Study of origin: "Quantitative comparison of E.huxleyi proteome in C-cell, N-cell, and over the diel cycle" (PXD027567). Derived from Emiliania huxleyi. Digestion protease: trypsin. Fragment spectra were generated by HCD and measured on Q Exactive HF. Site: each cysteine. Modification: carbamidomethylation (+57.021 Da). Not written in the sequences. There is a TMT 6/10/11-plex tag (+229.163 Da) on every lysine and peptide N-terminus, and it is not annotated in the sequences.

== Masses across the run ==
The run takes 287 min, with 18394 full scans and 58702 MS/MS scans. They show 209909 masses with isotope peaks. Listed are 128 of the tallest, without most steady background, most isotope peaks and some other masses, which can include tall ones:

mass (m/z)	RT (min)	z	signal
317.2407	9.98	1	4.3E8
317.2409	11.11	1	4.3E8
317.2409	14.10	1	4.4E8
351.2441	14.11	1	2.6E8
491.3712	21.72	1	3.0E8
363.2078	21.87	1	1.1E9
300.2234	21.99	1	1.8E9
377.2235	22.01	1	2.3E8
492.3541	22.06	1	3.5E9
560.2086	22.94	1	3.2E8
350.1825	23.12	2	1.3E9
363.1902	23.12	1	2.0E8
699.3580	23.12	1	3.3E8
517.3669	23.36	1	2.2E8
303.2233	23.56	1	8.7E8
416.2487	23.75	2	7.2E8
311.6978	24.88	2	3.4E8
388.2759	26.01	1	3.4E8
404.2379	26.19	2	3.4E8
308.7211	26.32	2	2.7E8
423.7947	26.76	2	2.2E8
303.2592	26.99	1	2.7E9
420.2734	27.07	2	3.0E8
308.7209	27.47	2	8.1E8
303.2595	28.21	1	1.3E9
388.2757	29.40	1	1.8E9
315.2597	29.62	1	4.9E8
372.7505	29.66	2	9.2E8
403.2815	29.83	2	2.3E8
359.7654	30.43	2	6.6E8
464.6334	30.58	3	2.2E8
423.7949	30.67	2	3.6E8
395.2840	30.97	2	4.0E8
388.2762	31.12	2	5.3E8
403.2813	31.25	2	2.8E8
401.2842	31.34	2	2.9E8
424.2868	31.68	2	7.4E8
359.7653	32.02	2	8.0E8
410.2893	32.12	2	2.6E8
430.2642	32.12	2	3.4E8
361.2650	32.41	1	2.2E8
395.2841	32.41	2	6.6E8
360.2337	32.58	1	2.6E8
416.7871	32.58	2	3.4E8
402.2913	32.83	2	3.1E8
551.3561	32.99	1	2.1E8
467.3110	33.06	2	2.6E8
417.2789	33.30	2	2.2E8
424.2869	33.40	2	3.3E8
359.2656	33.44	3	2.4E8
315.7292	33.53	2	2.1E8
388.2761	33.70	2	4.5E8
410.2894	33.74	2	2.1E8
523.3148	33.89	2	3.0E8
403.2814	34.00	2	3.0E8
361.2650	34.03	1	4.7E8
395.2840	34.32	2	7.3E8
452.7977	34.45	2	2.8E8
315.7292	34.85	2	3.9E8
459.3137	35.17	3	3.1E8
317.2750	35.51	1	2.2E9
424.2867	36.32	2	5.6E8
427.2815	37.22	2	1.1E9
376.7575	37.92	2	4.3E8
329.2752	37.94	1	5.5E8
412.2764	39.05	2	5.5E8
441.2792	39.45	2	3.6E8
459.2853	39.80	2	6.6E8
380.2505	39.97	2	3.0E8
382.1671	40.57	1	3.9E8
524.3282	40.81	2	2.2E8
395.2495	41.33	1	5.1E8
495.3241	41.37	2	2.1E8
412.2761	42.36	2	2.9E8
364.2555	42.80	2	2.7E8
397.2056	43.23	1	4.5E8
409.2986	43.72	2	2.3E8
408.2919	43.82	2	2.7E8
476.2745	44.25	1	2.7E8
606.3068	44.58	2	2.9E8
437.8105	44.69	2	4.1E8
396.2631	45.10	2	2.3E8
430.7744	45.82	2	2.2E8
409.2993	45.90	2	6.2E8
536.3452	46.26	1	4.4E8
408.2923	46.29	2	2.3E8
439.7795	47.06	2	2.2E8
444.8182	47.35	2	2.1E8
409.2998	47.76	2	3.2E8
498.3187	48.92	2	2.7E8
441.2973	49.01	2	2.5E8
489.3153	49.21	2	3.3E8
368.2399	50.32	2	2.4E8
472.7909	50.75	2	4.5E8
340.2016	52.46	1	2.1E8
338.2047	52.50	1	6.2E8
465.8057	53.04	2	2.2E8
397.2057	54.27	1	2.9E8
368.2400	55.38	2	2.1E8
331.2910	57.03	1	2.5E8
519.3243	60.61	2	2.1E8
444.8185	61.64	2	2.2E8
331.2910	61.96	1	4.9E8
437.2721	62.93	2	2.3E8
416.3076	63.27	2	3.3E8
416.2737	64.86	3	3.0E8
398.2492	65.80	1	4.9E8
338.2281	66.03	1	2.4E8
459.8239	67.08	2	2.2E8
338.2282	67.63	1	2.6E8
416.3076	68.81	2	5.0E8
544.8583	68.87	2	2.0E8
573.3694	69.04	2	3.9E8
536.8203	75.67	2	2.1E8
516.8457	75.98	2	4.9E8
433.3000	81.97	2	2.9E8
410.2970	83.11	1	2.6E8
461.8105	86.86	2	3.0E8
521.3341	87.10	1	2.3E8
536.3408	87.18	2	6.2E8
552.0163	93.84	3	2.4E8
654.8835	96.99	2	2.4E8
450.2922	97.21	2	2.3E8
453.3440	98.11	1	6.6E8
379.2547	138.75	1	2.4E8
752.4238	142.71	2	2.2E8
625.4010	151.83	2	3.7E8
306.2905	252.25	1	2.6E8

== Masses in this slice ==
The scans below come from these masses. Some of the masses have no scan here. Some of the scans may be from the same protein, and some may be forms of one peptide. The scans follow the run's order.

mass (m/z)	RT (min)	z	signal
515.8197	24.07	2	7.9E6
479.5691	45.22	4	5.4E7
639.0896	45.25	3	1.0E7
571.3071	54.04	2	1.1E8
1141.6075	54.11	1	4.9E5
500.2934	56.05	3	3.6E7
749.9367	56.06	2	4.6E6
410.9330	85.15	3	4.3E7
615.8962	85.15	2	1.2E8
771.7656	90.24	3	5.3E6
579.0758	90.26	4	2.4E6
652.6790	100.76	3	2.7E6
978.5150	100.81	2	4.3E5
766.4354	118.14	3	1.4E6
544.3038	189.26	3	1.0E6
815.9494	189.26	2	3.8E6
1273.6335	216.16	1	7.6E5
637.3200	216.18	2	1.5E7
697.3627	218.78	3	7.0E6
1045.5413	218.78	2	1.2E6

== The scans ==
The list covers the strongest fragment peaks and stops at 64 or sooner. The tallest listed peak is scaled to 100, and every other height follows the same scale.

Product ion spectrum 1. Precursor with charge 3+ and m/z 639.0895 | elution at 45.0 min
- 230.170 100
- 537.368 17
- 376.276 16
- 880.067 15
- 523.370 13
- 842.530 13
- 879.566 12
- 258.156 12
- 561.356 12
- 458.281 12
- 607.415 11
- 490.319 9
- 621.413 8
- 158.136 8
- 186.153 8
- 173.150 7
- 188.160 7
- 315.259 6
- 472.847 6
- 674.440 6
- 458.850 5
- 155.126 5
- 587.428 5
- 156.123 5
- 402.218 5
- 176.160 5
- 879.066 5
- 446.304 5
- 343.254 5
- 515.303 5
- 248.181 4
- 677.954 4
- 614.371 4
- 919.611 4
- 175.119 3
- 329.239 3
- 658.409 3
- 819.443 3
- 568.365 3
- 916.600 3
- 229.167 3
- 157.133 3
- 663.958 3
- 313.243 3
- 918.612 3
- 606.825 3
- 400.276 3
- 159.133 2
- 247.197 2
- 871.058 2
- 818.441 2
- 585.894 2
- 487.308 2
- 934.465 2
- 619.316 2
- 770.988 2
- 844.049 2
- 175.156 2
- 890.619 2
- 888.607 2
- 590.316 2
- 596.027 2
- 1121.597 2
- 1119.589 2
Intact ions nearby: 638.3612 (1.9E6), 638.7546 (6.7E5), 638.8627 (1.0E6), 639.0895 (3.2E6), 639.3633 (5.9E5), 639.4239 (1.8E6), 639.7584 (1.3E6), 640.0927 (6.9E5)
Ranking:
#1 KKEPALANK | 99%
Source protein: Uncharacterized protein (EMIHUDRAFT_437557, R1DS80)
What each peak is:
m/z 376.28: y1+ +K
m/z 490.32: y2+ +N
m/z 561.36: y3+ +A
m/z 674.44: y4+ +L
m/z 842.53: y6+ +PA
m/z 587.43: b1+ +K
m/z 472.85: b2++ +K
m/z 537.37: b3++ +E
m/z 585.89: b4++ +P
m/z 621.41: b5++ +A
m/z 677.95: b6++ +L
m/z 230.17: cleaved tag

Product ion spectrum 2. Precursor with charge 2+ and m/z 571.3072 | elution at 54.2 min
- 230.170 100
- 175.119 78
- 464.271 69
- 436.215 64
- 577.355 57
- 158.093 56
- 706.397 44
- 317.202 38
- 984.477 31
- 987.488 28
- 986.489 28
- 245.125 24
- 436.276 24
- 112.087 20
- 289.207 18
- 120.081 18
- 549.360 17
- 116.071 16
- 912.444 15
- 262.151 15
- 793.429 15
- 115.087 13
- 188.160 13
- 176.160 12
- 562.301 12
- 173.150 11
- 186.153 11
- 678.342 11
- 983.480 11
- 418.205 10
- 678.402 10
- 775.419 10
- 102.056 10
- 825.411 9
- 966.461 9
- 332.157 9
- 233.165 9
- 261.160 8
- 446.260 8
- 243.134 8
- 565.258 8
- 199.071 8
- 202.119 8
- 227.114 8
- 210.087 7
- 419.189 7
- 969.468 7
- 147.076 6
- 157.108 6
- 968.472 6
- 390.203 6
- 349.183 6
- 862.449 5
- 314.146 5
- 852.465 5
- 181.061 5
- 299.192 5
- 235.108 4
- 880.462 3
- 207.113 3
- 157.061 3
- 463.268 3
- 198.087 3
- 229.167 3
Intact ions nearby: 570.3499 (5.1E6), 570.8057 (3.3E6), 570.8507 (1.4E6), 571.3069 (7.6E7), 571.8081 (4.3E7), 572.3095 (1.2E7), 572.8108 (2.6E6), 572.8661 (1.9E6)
Ranking:
#1 SFLESSSR | 99%
Source protein: Uncharacterized protein (EMIHUDRAFT_437557, R1DS80)
What each peak is:
m/z 175.12: y1+ +R
m/z 262.15: y2+ +S
m/z 349.18: y3+ +S
m/z 436.22: y4+ +S
m/z 565.26: y5+ +E
m/z 678.34: y6+ +L
m/z 825.41: y7+ +F
m/z 317.20: b1+ +S
m/z 464.27: b2+ +F
m/z 577.36: b3+ +L
m/z 706.40: b4+ +E
m/z 793.43: b5+ +S
m/z 880.46: b6+ +S
m/z 157.11: y1-H2O+
m/z 158.09: y1-NH3+
m/z 245.13: y2-NH3+
m/z 332.16: y3-NH3+
m/z 418.21: y4-H2O+
m/z 419.19: y4-NH3+
m/z 446.26: b2-H2O+
m/z 775.42: b5-H2O+
m/z 862.45: b6-H2O+
m/z 289.21: a1+
m/z 436.28: a2+
m/z 549.36: a3+
m/z 678.40: a4+
m/z 852.47: a6+
m/z 562.30: precursor-H2O++
m/z 233.17: int FL-CO
m/z 243.13: int LE
m/z 261.16: int FL
m/z 390.20: int FLE
m/z 102.06: immonium E
m/z 112.09: immonium R-NH3
m/z 120.08: immonium F
m/z 230.17: cleaved tag

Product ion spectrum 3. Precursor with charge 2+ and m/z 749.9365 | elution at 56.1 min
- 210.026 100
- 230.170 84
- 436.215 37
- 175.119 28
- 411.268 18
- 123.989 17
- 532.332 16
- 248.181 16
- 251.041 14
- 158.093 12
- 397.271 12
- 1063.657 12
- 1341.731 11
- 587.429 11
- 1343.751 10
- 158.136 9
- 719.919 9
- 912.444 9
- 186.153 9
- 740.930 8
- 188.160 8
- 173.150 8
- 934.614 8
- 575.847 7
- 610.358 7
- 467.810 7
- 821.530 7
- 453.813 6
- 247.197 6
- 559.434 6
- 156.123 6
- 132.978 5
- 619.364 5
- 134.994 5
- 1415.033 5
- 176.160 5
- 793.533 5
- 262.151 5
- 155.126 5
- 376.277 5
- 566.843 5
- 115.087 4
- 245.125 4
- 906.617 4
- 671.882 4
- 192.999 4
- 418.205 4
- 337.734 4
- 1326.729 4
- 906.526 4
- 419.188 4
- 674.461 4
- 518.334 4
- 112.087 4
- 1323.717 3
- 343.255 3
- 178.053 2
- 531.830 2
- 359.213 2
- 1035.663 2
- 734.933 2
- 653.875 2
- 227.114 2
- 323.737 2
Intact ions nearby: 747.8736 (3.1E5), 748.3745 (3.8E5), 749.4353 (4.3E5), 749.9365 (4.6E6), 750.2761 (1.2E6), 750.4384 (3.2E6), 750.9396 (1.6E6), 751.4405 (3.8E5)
Against scan 2, the neutral mass is about 357.26 Da heavier. Recurring here: that scan's y1+, y2+ and y4+. Shifted by that mass: that scan's b1+ to 674.46 (b2+ here), b2+ to 821.53 (b3+ here), b3+ to 934.61 (b4+ here), b4+ to 1063.66 (b5+ here).
Ranking:
#1 KSFLESSSR | 99%
Source protein: Uncharacterized protein (EMIHUDRAFT_437557, R1DS80)
What each peak is:
m/z 175.12: y1+ +R
m/z 262.15: y2+ +S
m/z 436.22: y4+ +SS
m/z 912.44: y8+
m/z 587.43: b1+ +K
m/z 674.46: b2+ +S
m/z 821.53: b3+ +F
m/z 934.61: b4+ +L
m/z 467.81: b4++
m/z 1063.66: b5+ +E
m/z 532.33: b5++
m/z 575.85: b6++ +S
m/z 619.36: b7++ +S
m/z 158.09: y1-NH3+
m/z 245.13: y2-NH3+
m/z 418.21: y4-H2O+
m/z 419.19: y4-NH3+
m/z 566.84: b6-H2O++
m/z 610.36: b7-H2O++
m/z 653.88: b8-H2O++
m/z 559.43: a1+
m/z 793.53: a3+
m/z 906.62: a4+
m/z 1035.66: a5+
m/z 740.93: precursor-H2O++
m/z 112.09: immonium R-NH3
m/z 230.17: cleaved tag

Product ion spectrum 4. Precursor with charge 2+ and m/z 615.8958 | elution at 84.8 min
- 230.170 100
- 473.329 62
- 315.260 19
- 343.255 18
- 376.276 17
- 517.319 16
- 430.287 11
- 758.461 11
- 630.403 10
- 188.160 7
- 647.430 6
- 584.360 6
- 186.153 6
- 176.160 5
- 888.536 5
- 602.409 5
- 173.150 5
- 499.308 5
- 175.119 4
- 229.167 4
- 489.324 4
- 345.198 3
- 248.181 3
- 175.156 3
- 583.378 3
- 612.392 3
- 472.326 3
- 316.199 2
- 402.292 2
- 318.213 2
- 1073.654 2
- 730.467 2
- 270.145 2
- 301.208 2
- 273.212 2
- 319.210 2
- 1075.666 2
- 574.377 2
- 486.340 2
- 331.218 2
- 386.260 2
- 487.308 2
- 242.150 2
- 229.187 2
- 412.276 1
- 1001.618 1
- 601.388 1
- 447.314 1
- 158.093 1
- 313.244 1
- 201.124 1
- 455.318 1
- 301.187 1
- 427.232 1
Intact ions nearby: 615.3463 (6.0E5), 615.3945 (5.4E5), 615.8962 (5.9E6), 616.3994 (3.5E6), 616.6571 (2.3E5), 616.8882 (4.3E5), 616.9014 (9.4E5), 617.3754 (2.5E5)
Ranking:
#1 ISSLQPK | 99%
Source protein: Uncharacterized protein (EMIHUDRAFT_437557, R1DS80)
What each peak is:
m/z 376.28: y1+ +K
m/z 473.33: y2+ +P
m/z 601.39: y3+ +Q
m/z 888.54: y6+ +SSL
m/z 343.26: b1+ +I
m/z 430.29: b2+ +S
m/z 517.32: b3+ +S
m/z 630.40: b4+ +L
m/z 758.46: b5+ +Q
m/z 455.32: y2-H2O+
m/z 583.38: y3-H2O+
m/z 584.36: y3-NH3+
m/z 412.28: b2-H2O+
m/z 499.31: b3-H2O+
m/z 612.39: b4-H2O+
m/z 315.26: a1+
m/z 402.29: a2+
m/z 489.32: a3+
m/z 602.41: a4+
m/z 730.47: a5+
m/z 201.12: int SL
m/z 242.15: int LQ
m/z 230.17: cleaved tag

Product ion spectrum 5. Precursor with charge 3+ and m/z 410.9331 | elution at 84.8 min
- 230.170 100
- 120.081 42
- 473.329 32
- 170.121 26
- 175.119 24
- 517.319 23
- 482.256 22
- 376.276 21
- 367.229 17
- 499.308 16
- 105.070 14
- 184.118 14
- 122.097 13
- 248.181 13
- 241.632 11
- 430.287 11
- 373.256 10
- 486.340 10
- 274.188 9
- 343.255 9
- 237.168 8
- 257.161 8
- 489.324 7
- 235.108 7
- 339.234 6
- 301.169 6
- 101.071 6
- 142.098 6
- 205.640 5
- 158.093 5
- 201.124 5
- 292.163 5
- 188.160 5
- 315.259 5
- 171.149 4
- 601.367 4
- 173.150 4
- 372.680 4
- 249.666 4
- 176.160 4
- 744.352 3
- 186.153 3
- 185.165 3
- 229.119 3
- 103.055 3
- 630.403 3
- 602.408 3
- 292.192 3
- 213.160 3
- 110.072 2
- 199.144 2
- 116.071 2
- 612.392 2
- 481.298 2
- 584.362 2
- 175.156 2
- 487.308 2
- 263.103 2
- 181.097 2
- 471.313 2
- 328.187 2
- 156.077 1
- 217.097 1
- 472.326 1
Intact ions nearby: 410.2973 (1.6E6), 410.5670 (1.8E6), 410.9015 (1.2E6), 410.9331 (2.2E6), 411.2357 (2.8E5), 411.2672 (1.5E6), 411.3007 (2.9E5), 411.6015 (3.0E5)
The same neutral mass as scan 4, in a different charge state and at about the same time. Shared peaks include scan 4's b1+, b2+, b3+, b4+, y1+ and y2+.
Ranking:
#1 ISSLQPK | 95%
Source protein: Uncharacterized protein (EMIHUDRAFT_437557, R1DS80)
What each peak is:
m/z 376.28: y1+ +K
m/z 473.33: y2+ +P
m/z 237.17: y2++
m/z 343.26: b1+ +I
m/z 430.29: b2+ +S
m/z 517.32: b3+ +S
m/z 630.40: b4+ +L
m/z 584.36: y3-NH3+
m/z 499.31: b3-H2O+
m/z 612.39: b4-H2O+
m/z 315.26: a1+
m/z 489.32: a3+
m/z 602.41: a4+
m/z 101.07: immonium Q
m/z 230.17: cleaved tag

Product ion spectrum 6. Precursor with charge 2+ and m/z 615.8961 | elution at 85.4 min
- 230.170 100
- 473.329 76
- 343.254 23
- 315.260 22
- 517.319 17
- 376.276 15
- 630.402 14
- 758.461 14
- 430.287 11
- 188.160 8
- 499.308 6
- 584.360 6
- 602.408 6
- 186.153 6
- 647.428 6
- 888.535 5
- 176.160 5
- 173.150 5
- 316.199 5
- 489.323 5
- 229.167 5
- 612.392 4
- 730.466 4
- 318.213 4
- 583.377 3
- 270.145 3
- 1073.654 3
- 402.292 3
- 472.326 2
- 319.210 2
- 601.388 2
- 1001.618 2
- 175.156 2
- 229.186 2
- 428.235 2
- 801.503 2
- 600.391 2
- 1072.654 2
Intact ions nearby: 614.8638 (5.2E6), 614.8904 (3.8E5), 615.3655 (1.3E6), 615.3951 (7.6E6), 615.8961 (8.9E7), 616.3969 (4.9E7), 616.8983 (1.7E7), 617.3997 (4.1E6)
Same neutral mass as scan 5, at another charge. The peaks in common include scan 5's b1+, b2+, b3+, b4+, y1+ and y2+.
Ranking:
#1 ISSLQPK | 99%
Source protein: Uncharacterized protein (EMIHUDRAFT_437557, R1DS80)
What each peak is:
m/z 376.28: y1+ +K
m/z 473.33: y2+ +P
m/z 601.39: y3+ +Q
m/z 801.50: y5+ +SL
m/z 888.54: y6+ +S
m/z 343.25: b1+ +I
m/z 430.29: b2+ +S
m/z 517.32: b3+ +S
m/z 630.40: b4+ +L
m/z 758.46: b5+ +Q
m/z 583.38: y3-H2O+
m/z 584.36: y3-NH3+
m/z 499.31: b3-H2O+
m/z 612.39: b4-H2O+
m/z 315.26: a1+
m/z 402.29: a2+
m/z 489.32: a3+
m/z 602.41: a4+
m/z 730.47: a5+
m/z 230.17: cleaved tag

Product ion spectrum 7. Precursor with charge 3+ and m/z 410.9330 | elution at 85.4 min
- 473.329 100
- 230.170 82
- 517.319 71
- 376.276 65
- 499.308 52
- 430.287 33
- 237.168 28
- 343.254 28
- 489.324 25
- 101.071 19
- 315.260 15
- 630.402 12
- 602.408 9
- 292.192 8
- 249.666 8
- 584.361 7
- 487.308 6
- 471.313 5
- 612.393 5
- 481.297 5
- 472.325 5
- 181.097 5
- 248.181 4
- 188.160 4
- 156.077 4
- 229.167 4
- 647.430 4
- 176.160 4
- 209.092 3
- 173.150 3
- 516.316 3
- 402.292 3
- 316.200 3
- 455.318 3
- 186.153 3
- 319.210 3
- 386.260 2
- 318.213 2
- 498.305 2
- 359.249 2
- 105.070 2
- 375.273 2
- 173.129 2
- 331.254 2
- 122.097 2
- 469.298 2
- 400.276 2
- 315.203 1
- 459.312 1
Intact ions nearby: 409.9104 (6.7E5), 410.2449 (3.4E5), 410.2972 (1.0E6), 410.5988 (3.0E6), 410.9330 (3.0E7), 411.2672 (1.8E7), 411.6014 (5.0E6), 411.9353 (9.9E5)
The same neutral mass as scan 4, at another charge. Recurring here: scan 4's b1+, b2+, b3+, b4+, y1+ and y2+.
Ranking:
#1 ISSLQPK | 99%
Source protein: Uncharacterized protein (EMIHUDRAFT_437557, R1DS80)
What each peak is:
m/z 376.28: y1+ +K
m/z 473.33: y2+ +P
m/z 237.17: y2++
m/z 343.25: b1+ +I
m/z 430.29: b2+ +S
m/z 517.32: b3+ +S
m/z 630.40: b4+ +L
m/z 359.25: y1-NH3+
m/z 455.32: y2-H2O+
m/z 584.36: y3-NH3+
m/z 499.31: b3-H2O+
m/z 612.39: b4-H2O+
m/z 315.26: a1+
m/z 402.29: a2+
m/z 489.32: a3+
m/z 602.41: a4+
m/z 101.07: immonium Q
m/z 230.17: cleaved tag

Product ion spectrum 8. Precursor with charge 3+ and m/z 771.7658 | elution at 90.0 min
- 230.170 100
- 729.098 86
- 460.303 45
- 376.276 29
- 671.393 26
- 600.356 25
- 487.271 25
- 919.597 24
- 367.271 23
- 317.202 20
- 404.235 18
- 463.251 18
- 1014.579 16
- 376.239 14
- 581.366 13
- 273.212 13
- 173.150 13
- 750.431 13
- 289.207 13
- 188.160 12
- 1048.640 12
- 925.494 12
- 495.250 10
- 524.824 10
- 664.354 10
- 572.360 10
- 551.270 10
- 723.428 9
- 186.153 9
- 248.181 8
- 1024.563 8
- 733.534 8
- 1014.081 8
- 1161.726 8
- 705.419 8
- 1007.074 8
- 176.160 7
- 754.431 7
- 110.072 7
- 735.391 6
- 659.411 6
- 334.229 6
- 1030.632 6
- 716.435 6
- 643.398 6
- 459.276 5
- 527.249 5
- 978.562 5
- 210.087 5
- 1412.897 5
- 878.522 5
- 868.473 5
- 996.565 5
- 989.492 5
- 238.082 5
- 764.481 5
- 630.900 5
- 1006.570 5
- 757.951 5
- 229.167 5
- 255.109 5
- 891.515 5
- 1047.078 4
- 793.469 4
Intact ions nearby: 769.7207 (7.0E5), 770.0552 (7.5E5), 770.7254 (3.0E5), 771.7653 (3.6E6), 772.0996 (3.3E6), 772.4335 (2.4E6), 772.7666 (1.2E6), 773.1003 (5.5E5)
Ranking:
#1 SSM[+15.9949]LAM[+15.9949]NGVLEGEKK | 99%
Source protein: Uncharacterized protein (EMIHUDRAFT_437557, R1DS80)
What each peak is:
m/z 376.28: y1+ +K
m/z 733.53: y2+ +K
m/z 367.27: y2++
m/z 919.60: y4+ +GE
m/z 460.30: y4++
m/z 1048.64: y5+ +E
m/z 524.82: y5++
m/z 1161.73: y6+ +L
m/z 581.37: y6++
m/z 630.90: y7++ +V
m/z 659.41: y8++ +G
m/z 716.44: y9++ +N
m/z 317.20: b1+ +S
m/z 404.24: b2+ +S
m/z 551.27: b3+ +M[+15.9949]
m/z 664.35: b4+ +L
m/z 735.39: b5+ +A
m/z 1030.63: y5-H2O+
m/z 572.36: y6-H2O++
m/z 487.27: b3-CH4SO+
m/z 600.36: b4-CH4SO+
m/z 671.39: b5-CH4SO+
m/z 989.49: b8-CH4SO+
m/z 289.21: a1+
m/z 376.24: a2+
m/z 750.43: precursor-CH4SO+++
m/z 230.17: cleaved tag

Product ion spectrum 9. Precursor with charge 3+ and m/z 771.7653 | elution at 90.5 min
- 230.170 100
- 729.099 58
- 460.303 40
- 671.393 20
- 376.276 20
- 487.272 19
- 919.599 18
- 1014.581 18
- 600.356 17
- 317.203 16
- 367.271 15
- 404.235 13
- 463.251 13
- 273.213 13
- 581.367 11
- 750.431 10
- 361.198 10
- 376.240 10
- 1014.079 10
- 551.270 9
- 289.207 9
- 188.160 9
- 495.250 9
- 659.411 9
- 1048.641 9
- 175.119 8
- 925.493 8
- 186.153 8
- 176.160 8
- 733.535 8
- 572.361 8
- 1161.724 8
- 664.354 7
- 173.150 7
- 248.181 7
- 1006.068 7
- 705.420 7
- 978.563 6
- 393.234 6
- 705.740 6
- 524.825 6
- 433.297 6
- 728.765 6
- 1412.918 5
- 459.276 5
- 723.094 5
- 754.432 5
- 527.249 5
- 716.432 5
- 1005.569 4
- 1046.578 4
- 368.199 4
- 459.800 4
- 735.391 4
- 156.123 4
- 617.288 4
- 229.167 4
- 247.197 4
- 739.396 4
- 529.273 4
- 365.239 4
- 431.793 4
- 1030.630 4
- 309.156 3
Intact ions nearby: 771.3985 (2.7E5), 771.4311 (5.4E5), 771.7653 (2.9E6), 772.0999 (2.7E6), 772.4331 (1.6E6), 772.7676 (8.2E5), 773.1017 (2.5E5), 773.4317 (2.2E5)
The same precursor as scan 8. The peaks in common include that scan's y4+, y4++, y5+, y5++, y6+, y6++, y8++ and y9++.
Ranking:
#1 SSM[+15.9949]LAM[+15.9949]NGVLEGEKK | 99%
Source protein: Uncharacterized protein (EMIHUDRAFT_437557, R1DS80)
What each peak is:
m/z 376.28: y1+ +K
m/z 733.54: y2+ +K
m/z 367.27: y2++
m/z 431.79: y3++ +E
m/z 919.60: y4+ +G
m/z 460.30: y4++
m/z 1048.64: y5+ +E
m/z 524.83: y5++
m/z 1161.72: y6+ +L
m/z 581.37: y6++
m/z 659.41: y8++ +GV
m/z 716.43: y9++ +N
m/z 317.20: b1+ +S
m/z 404.24: b2+ +S
m/z 551.27: b3+ +M[+15.9949]
m/z 664.35: b4+ +L
m/z 735.39: b5+ +A
m/z 1030.63: y5-H2O+
m/z 572.36: y6-H2O++
m/z 487.27: b3-CH4SO+
m/z 600.36: b4-CH4SO+
m/z 671.39: b5-CH4SO+
m/z 289.21: a1+
m/z 376.24: a2+
m/z 750.43: precursor-CH4SO+++
m/z 230.17: cleaved tag

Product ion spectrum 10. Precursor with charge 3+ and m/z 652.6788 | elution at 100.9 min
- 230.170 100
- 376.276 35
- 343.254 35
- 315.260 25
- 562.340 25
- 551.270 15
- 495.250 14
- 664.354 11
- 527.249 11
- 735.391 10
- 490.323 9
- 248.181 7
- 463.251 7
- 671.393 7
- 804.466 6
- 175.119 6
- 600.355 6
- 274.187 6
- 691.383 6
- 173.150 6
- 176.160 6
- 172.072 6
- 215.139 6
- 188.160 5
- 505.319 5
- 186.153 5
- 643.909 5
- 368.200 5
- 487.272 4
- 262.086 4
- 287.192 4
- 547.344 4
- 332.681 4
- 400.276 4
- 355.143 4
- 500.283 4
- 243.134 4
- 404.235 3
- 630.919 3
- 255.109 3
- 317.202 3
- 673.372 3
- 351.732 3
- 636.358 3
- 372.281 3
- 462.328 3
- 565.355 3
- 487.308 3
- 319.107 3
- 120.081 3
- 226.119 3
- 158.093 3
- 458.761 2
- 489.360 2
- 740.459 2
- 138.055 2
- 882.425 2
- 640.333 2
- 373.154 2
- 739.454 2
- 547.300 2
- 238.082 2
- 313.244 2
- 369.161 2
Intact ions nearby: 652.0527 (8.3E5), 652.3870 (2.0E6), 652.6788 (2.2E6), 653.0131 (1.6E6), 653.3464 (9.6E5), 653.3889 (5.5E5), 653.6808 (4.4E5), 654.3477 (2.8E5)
Compared with scan 9, this peptide measures about 357.26 Da lighter. Recurring here: scan 9's b1+, b2+, b3+, b4+, b5+ and y1+. Moved by the same mass: scan 9's y4+ to 562.34 (y3+ here), y5+ to 691.38 (y4+ here), y6+ to 804.47 (y5+ here).
Ranking:
#1 SSM[+15.9949]LAM[+15.9949]NGVLEGEK | 99%
Source protein: Uncharacterized protein (EMIHUDRAFT_437557, R1DS80)
What each peak is:
m/z 376.28: y1+ +K
m/z 505.32: y2+ +E
m/z 562.34: y3+ +G
m/z 691.38: y4+ +E
m/z 804.47: y5+ +L
m/z 317.20: b1+ +S
m/z 404.24: b2+ +S
m/z 551.27: b3+ +M[+15.9949]
m/z 664.35: b4+ +L
m/z 735.39: b5+ +A
m/z 882.43: b6+ +M[+15.9949]
m/z 487.31: y2-H2O+
m/z 673.37: y4-H2O+
m/z 487.27: b3-CH4SO+
m/z 600.36: b4-CH4SO+
m/z 671.39: b5-CH4SO+
m/z 636.36: a4+
m/z 319.11: int M[+15.9949]NG
m/z 230.17: cleaved tag

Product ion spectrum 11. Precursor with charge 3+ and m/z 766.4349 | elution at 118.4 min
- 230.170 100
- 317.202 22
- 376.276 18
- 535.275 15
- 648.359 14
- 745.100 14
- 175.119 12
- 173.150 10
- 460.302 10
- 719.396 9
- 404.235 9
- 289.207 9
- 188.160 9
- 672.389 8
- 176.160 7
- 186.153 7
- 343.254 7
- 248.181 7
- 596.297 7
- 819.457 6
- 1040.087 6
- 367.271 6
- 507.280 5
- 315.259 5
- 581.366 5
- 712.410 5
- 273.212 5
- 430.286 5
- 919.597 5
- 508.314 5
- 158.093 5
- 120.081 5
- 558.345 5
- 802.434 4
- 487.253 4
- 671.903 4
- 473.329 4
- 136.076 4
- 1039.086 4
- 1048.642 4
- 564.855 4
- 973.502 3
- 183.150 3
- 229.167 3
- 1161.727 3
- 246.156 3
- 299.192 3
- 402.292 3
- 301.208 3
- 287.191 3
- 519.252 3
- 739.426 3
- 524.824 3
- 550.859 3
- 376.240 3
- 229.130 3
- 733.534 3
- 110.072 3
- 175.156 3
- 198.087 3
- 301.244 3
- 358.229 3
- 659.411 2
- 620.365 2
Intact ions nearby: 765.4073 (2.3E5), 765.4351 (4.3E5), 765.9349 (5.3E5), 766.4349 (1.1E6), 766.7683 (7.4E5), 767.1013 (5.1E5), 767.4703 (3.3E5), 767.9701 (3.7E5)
Compared with scan 9, the neutral mass is about 15.99 Da lighter. Shared peaks include that scan's y2++, y4+, y4++, y5+, y5++, y6+, y6++ and y8++. Shifted by that mass: scan 9's b3+ to 535.28, b4+ to 648.36, b5+ to 719.40.
Ranking:
#1 SSMLAM[+15.9949]NGVLEGEKK | 99%
Source protein: Uncharacterized protein (EMIHUDRAFT_437557, R1DS80)
What each peak is:
m/z 376.28: y1+ +K
m/z 733.53: y2+ +K
m/z 367.27: y2++
m/z 919.60: y4+ +GE
m/z 460.30: y4++
m/z 1048.64: y5+ +E
m/z 524.82: y5++
m/z 1161.73: y6+ +L
m/z 581.37: y6++
m/z 659.41: y8++ +GV
m/z 317.20: b1+ +S
m/z 404.24: b2+ +S
m/z 535.28: b3+ +M
m/z 648.36: b4+ +L
m/z 719.40: b5+ +A
m/z 802.43: b6-CH4SO+
m/z 973.50: b8-CH4SO+
m/z 289.21: a1+
m/z 376.24: a2+
m/z 507.28: a3+
m/z 620.37: a4+
m/z 745.10: precursor-CH4SO+++
m/z 230.17: cleaved tag

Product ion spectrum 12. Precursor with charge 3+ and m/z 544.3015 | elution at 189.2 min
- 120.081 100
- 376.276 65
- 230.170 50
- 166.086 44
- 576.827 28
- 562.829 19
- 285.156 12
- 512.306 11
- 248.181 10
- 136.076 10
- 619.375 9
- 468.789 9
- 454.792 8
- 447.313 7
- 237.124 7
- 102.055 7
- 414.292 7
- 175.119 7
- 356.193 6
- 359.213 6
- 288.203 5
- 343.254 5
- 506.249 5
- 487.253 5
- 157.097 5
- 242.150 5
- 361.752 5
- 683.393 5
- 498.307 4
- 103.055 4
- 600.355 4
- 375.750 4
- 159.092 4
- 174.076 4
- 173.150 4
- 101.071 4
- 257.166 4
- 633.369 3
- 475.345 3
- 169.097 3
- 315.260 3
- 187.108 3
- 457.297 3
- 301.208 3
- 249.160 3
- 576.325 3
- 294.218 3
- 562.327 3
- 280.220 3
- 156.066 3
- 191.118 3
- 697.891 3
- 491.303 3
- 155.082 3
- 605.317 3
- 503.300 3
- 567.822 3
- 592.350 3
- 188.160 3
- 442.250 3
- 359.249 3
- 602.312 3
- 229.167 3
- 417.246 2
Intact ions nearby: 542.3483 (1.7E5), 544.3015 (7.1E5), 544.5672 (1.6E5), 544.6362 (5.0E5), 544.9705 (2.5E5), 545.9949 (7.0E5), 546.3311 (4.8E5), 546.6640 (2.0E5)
Ranking:
#1 KYWSEIEAF | 99%
Source protein: Uncharacterized protein (EMIHUDRAFT_437557, R1DS80)
What each peak is:
m/z 166.09: y1+ +F
m/z 237.12: y2+ +A
m/z 294.22: b1++ +K
m/z 375.75: b2++ +Y
m/z 468.79: b3++ +W
m/z 512.31: b4++ +S
m/z 576.83: b5++ +E
m/z 633.37: b6++ +I
m/z 697.89: b7++ +E
m/z 503.30: b4-H2O++
m/z 567.82: b5-H2O++
m/z 102.06: immonium E
m/z 120.08: immonium F
m/z 136.08: immonium Y
m/z 159.09: immonium W
m/z 230.17: cleaved tag

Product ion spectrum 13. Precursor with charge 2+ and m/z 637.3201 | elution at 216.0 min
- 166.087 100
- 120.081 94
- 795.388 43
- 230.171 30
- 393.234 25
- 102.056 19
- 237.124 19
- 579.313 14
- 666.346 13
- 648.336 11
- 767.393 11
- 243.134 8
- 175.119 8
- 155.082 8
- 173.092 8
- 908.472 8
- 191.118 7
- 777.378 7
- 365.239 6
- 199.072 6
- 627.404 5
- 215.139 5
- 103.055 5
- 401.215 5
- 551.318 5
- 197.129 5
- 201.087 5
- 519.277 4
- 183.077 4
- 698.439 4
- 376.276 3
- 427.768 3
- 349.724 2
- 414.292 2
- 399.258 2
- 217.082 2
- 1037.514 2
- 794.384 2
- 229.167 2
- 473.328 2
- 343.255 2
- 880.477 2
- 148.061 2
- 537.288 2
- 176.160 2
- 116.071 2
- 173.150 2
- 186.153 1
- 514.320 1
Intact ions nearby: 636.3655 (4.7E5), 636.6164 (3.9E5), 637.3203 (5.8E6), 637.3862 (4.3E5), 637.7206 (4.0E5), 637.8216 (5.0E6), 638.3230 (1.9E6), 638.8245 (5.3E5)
Ranking:
#1 YWSEIEAF | 99%
Source protein: Uncharacterized protein (EMIHUDRAFT_437557, R1DS80)
What each peak is:
m/z 166.09: y1+ +F
m/z 237.12: y2+ +A
m/z 393.23: b1+ +Y
m/z 579.31: b2+ +W
m/z 666.35: b3+ +S
m/z 795.39: b4+ +E
m/z 908.47: b5+ +I
m/z 1037.51: b6+ +E
m/z 648.34: b3-H2O+
m/z 777.38: b4-H2O+
m/z 365.24: a1+
m/z 551.32: a2+
m/z 767.39: a4+
m/z 880.48: a5+
m/z 173.09: int EA-CO
m/z 183.08: int EA-H2O
m/z 199.07: int SE-H2O
m/z 201.09: int EA
m/z 215.14: int EI-CO
m/z 217.08: int SE
m/z 243.13: int EI
m/z 102.06: immonium E
m/z 120.08: immonium F
m/z 230.17: cleaved tag

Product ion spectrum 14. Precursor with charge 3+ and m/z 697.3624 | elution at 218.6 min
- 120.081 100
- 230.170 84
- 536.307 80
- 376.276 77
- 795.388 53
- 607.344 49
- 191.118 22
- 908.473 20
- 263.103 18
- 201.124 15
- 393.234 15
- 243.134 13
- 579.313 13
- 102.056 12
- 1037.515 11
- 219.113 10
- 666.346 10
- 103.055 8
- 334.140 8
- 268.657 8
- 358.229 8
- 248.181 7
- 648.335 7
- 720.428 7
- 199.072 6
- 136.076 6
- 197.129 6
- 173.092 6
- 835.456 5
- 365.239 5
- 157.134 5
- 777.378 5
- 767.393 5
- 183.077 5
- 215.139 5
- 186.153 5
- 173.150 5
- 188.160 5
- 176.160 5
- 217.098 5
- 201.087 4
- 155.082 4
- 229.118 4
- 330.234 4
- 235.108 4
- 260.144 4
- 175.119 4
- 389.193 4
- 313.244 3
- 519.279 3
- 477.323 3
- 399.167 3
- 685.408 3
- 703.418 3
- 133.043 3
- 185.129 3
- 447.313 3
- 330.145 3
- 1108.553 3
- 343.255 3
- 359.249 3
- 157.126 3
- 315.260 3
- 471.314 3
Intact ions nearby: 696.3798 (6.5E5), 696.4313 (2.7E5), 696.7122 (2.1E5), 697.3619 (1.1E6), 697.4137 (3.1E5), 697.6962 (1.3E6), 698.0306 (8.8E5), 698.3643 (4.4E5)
Compared with scan 13, the neutral mass is about 816.44 Da heavier. The peaks in common include scan 13's b1+, b2+, b3+, b4+, b5+ and b6+.
Ranking:
#1 YWSEIEAFDLACK | 99%
Source protein: Uncharacterized protein (EMIHUDRAFT_437557, R1DS80)
What each peak is:
m/z 376.28: y1+ +K
m/z 536.31: y2+ +C
m/z 268.66: y2++
m/z 607.34: y3+ +A
m/z 720.43: y4+ +L
m/z 835.46: y5+ +D
m/z 393.23: b1+ +Y
m/z 579.31: b2+ +W
m/z 666.35: b3+ +S
m/z 795.39: b4+ +E
m/z 908.47: b5+ +I
m/z 1037.52: b6+ +E
m/z 1108.55: b7+ +A
m/z 359.25: y1-NH3+
m/z 519.28: y2-NH3+
m/z 260.14: y2-NH3++
m/z 777.38: b4-H2O+
m/z 365.24: a1+
m/z 767.39: a4+
m/z 157.13: int LA-CO
m/z 173.09: int EA-CO
m/z 183.08: int EA-H2O
m/z 185.13: int LA
m/z 191.12: int AF-CO
m/z 201.09: int EA
m/z 201.12: int DL-CO
m/z 215.14: int EI-CO
m/z 219.11: int AF
m/z 229.12: int DL
m/z 235.11: int FD-CO
m/z 243.13: int EI
m/z 263.10: int FD
m/z 334.14: int AFD
m/z 102.06: immonium E
m/z 120.08: immonium F
m/z 133.04: immonium C(cam)
m/z 136.08: immonium Y
m/z 230.17: cleaved tag

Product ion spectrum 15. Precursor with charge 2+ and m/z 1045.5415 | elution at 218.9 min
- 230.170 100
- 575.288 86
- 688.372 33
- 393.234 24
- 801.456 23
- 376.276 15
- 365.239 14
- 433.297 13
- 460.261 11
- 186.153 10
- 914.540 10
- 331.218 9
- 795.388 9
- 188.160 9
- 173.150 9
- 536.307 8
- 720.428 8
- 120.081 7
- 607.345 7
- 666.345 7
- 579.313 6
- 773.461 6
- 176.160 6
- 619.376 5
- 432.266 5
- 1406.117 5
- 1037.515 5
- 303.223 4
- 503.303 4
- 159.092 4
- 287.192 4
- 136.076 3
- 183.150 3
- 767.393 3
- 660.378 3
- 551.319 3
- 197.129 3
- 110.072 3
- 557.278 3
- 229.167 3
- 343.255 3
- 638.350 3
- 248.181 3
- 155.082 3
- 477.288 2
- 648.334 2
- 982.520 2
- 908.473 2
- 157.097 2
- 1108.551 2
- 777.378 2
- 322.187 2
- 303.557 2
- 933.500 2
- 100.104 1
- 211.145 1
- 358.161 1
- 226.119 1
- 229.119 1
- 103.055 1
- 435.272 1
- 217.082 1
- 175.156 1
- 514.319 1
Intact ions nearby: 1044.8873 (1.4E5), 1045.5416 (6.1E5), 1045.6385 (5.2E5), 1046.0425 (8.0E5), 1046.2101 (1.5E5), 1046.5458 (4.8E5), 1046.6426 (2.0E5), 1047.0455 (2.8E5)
The same neutral mass as scan 14, in a different charge state and at about the same time. The peaks in common include scan 14's b4+, b5+, b6+, b7+, y1+, y2+, y3+ and y4+.
Ranking:
#1 YWSEIEAFDLACK | 99%
Source protein: Uncharacterized protein (EMIHUDRAFT_437557, R1DS80)
What each peak is:
m/z 376.28: y1+ +K
m/z 536.31: y2+ +C
m/z 607.35: y3+ +A
m/z 720.43: y4+ +L
m/z 982.52: y6+ +FD
m/z 393.23: b1+ +Y
m/z 579.31: b2+ +W
m/z 666.35: b3+ +S
m/z 795.39: b4+ +E
m/z 908.47: b5+ +I
m/z 1037.52: b6+ +E
m/z 1108.55: b7+ +A
m/z 777.38: b4-H2O+
m/z 365.24: a1+
m/z 551.32: a2+
m/z 638.35: a3+
m/z 767.39: a4+
m/z 120.08: immonium F
m/z 136.08: immonium Y
m/z 159.09: immonium W
m/z 230.17: cleaved tag

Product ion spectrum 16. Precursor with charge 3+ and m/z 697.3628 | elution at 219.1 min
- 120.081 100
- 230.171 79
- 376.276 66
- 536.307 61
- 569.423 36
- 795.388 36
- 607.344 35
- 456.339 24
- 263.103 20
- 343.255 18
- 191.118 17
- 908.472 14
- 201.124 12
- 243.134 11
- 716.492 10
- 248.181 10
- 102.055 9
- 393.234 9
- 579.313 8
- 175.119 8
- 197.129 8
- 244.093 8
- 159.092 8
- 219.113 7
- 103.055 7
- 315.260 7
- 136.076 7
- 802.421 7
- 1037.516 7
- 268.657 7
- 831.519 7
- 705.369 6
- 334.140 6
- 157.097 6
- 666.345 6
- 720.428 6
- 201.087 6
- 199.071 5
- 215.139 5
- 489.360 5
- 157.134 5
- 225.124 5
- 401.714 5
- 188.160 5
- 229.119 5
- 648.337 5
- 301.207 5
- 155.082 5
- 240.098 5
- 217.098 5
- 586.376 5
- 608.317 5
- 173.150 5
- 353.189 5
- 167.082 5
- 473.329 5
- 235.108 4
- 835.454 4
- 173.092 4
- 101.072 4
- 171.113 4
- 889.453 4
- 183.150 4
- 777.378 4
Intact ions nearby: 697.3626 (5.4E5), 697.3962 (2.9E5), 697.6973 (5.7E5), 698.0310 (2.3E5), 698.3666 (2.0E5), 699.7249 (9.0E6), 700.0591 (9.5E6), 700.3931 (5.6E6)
Same precursor as scan 14. The peaks in common include that scan's b5+, b6+, y1+, y2+, y2++, y3+, y4+ and y5+.
Ranking:
#1 YWSEIEAFDLACK | 99%
Source protein: Uncharacterized protein (EMIHUDRAFT_437557, R1DS80)
What each peak is:
m/z 376.28: y1+ +K
m/z 536.31: y2+ +C
m/z 268.66: y2++
m/z 607.34: y3+ +A
m/z 720.43: y4+ +L
m/z 835.45: y5+ +D
m/z 393.23: b1+ +Y
m/z 579.31: b2+ +W
m/z 666.35: b3+ +S
m/z 795.39: b4+ +E
m/z 908.47: b5+ +I
m/z 1037.52: b6+ +E
m/z 777.38: b4-H2O+
m/z 173.09: int EA-CO
m/z 191.12: int AF-CO
m/z 201.09: int EA
m/z 201.12: int DL-CO
m/z 215.14: int EI-CO
m/z 219.11: int AF
m/z 225.12: int EI-H2O
m/z 229.12: int DL
m/z 235.11: int FD-CO
m/z 243.13: int EI
m/z 263.10: int FD
m/z 334.14: int AFD
m/z 102.06: immonium E
m/z 120.08: immonium F
m/z 136.08: immonium Y
m/z 159.09: immonium W
m/z 230.17: cleaved tag

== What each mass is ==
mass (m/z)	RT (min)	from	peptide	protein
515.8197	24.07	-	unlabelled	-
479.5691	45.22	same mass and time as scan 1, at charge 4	KKEPALANK	Uncharacterized protein (R1DS80)
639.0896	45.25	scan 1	KKEPALANK	Uncharacterized protein (R1DS80)
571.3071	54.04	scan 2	SFLESSSR	Uncharacterized protein (R1DS80)
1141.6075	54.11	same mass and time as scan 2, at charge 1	SFLESSSR	Uncharacterized protein (R1DS80)
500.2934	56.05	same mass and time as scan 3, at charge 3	KSFLESSSR	Uncharacterized protein (R1DS80)
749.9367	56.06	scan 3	KSFLESSSR	Uncharacterized protein (R1DS80)
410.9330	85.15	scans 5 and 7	ISSLQPK	Uncharacterized protein (R1DS80)
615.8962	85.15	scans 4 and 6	ISSLQPK	Uncharacterized protein (R1DS80)
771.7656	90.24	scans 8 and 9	SSM[+15.9949]LAM[+15.9949]NGVLEGEKK	Uncharacterized protein (R1DS80)
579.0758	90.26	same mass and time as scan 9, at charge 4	SSM[+15.9949]LAM[+15.9949]NGVLEGEKK	Uncharacterized protein (R1DS80)
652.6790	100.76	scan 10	SSM[+15.9949]LAM[+15.9949]NGVLEGEK	Uncharacterized protein (R1DS80)
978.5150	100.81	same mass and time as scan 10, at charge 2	SSM[+15.9949]LAM[+15.9949]NGVLEGEK	Uncharacterized protein (R1DS80)
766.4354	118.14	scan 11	SSMLAM[+15.9949]NGVLEGEKK	Uncharacterized protein (R1DS80)
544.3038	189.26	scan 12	KYWSEIEAF	Uncharacterized protein (R1DS80)
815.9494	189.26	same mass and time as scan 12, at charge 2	KYWSEIEAF	Uncharacterized protein (R1DS80)
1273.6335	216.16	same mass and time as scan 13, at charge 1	YWSEIEAF	Uncharacterized protein (R1DS80)
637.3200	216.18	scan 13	YWSEIEAF	Uncharacterized protein (R1DS80)
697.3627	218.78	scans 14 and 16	YWSEIEAFDLACK	Uncharacterized protein (R1DS80)
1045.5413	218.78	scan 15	YWSEIEAFDLACK	Uncharacterized protein (R1DS80)

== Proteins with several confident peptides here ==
- Scans 1, 2, 3, 4, 5, 6, 7, 8, 9, 10, 11, 12, 13, 14, 15 and 16: 9 peptides of Uncharacterized protein (EMIHUDRAFT_437557, R1DS80). These scans cover residues 112-127, 162-176 and 199-221 of its 240 residues.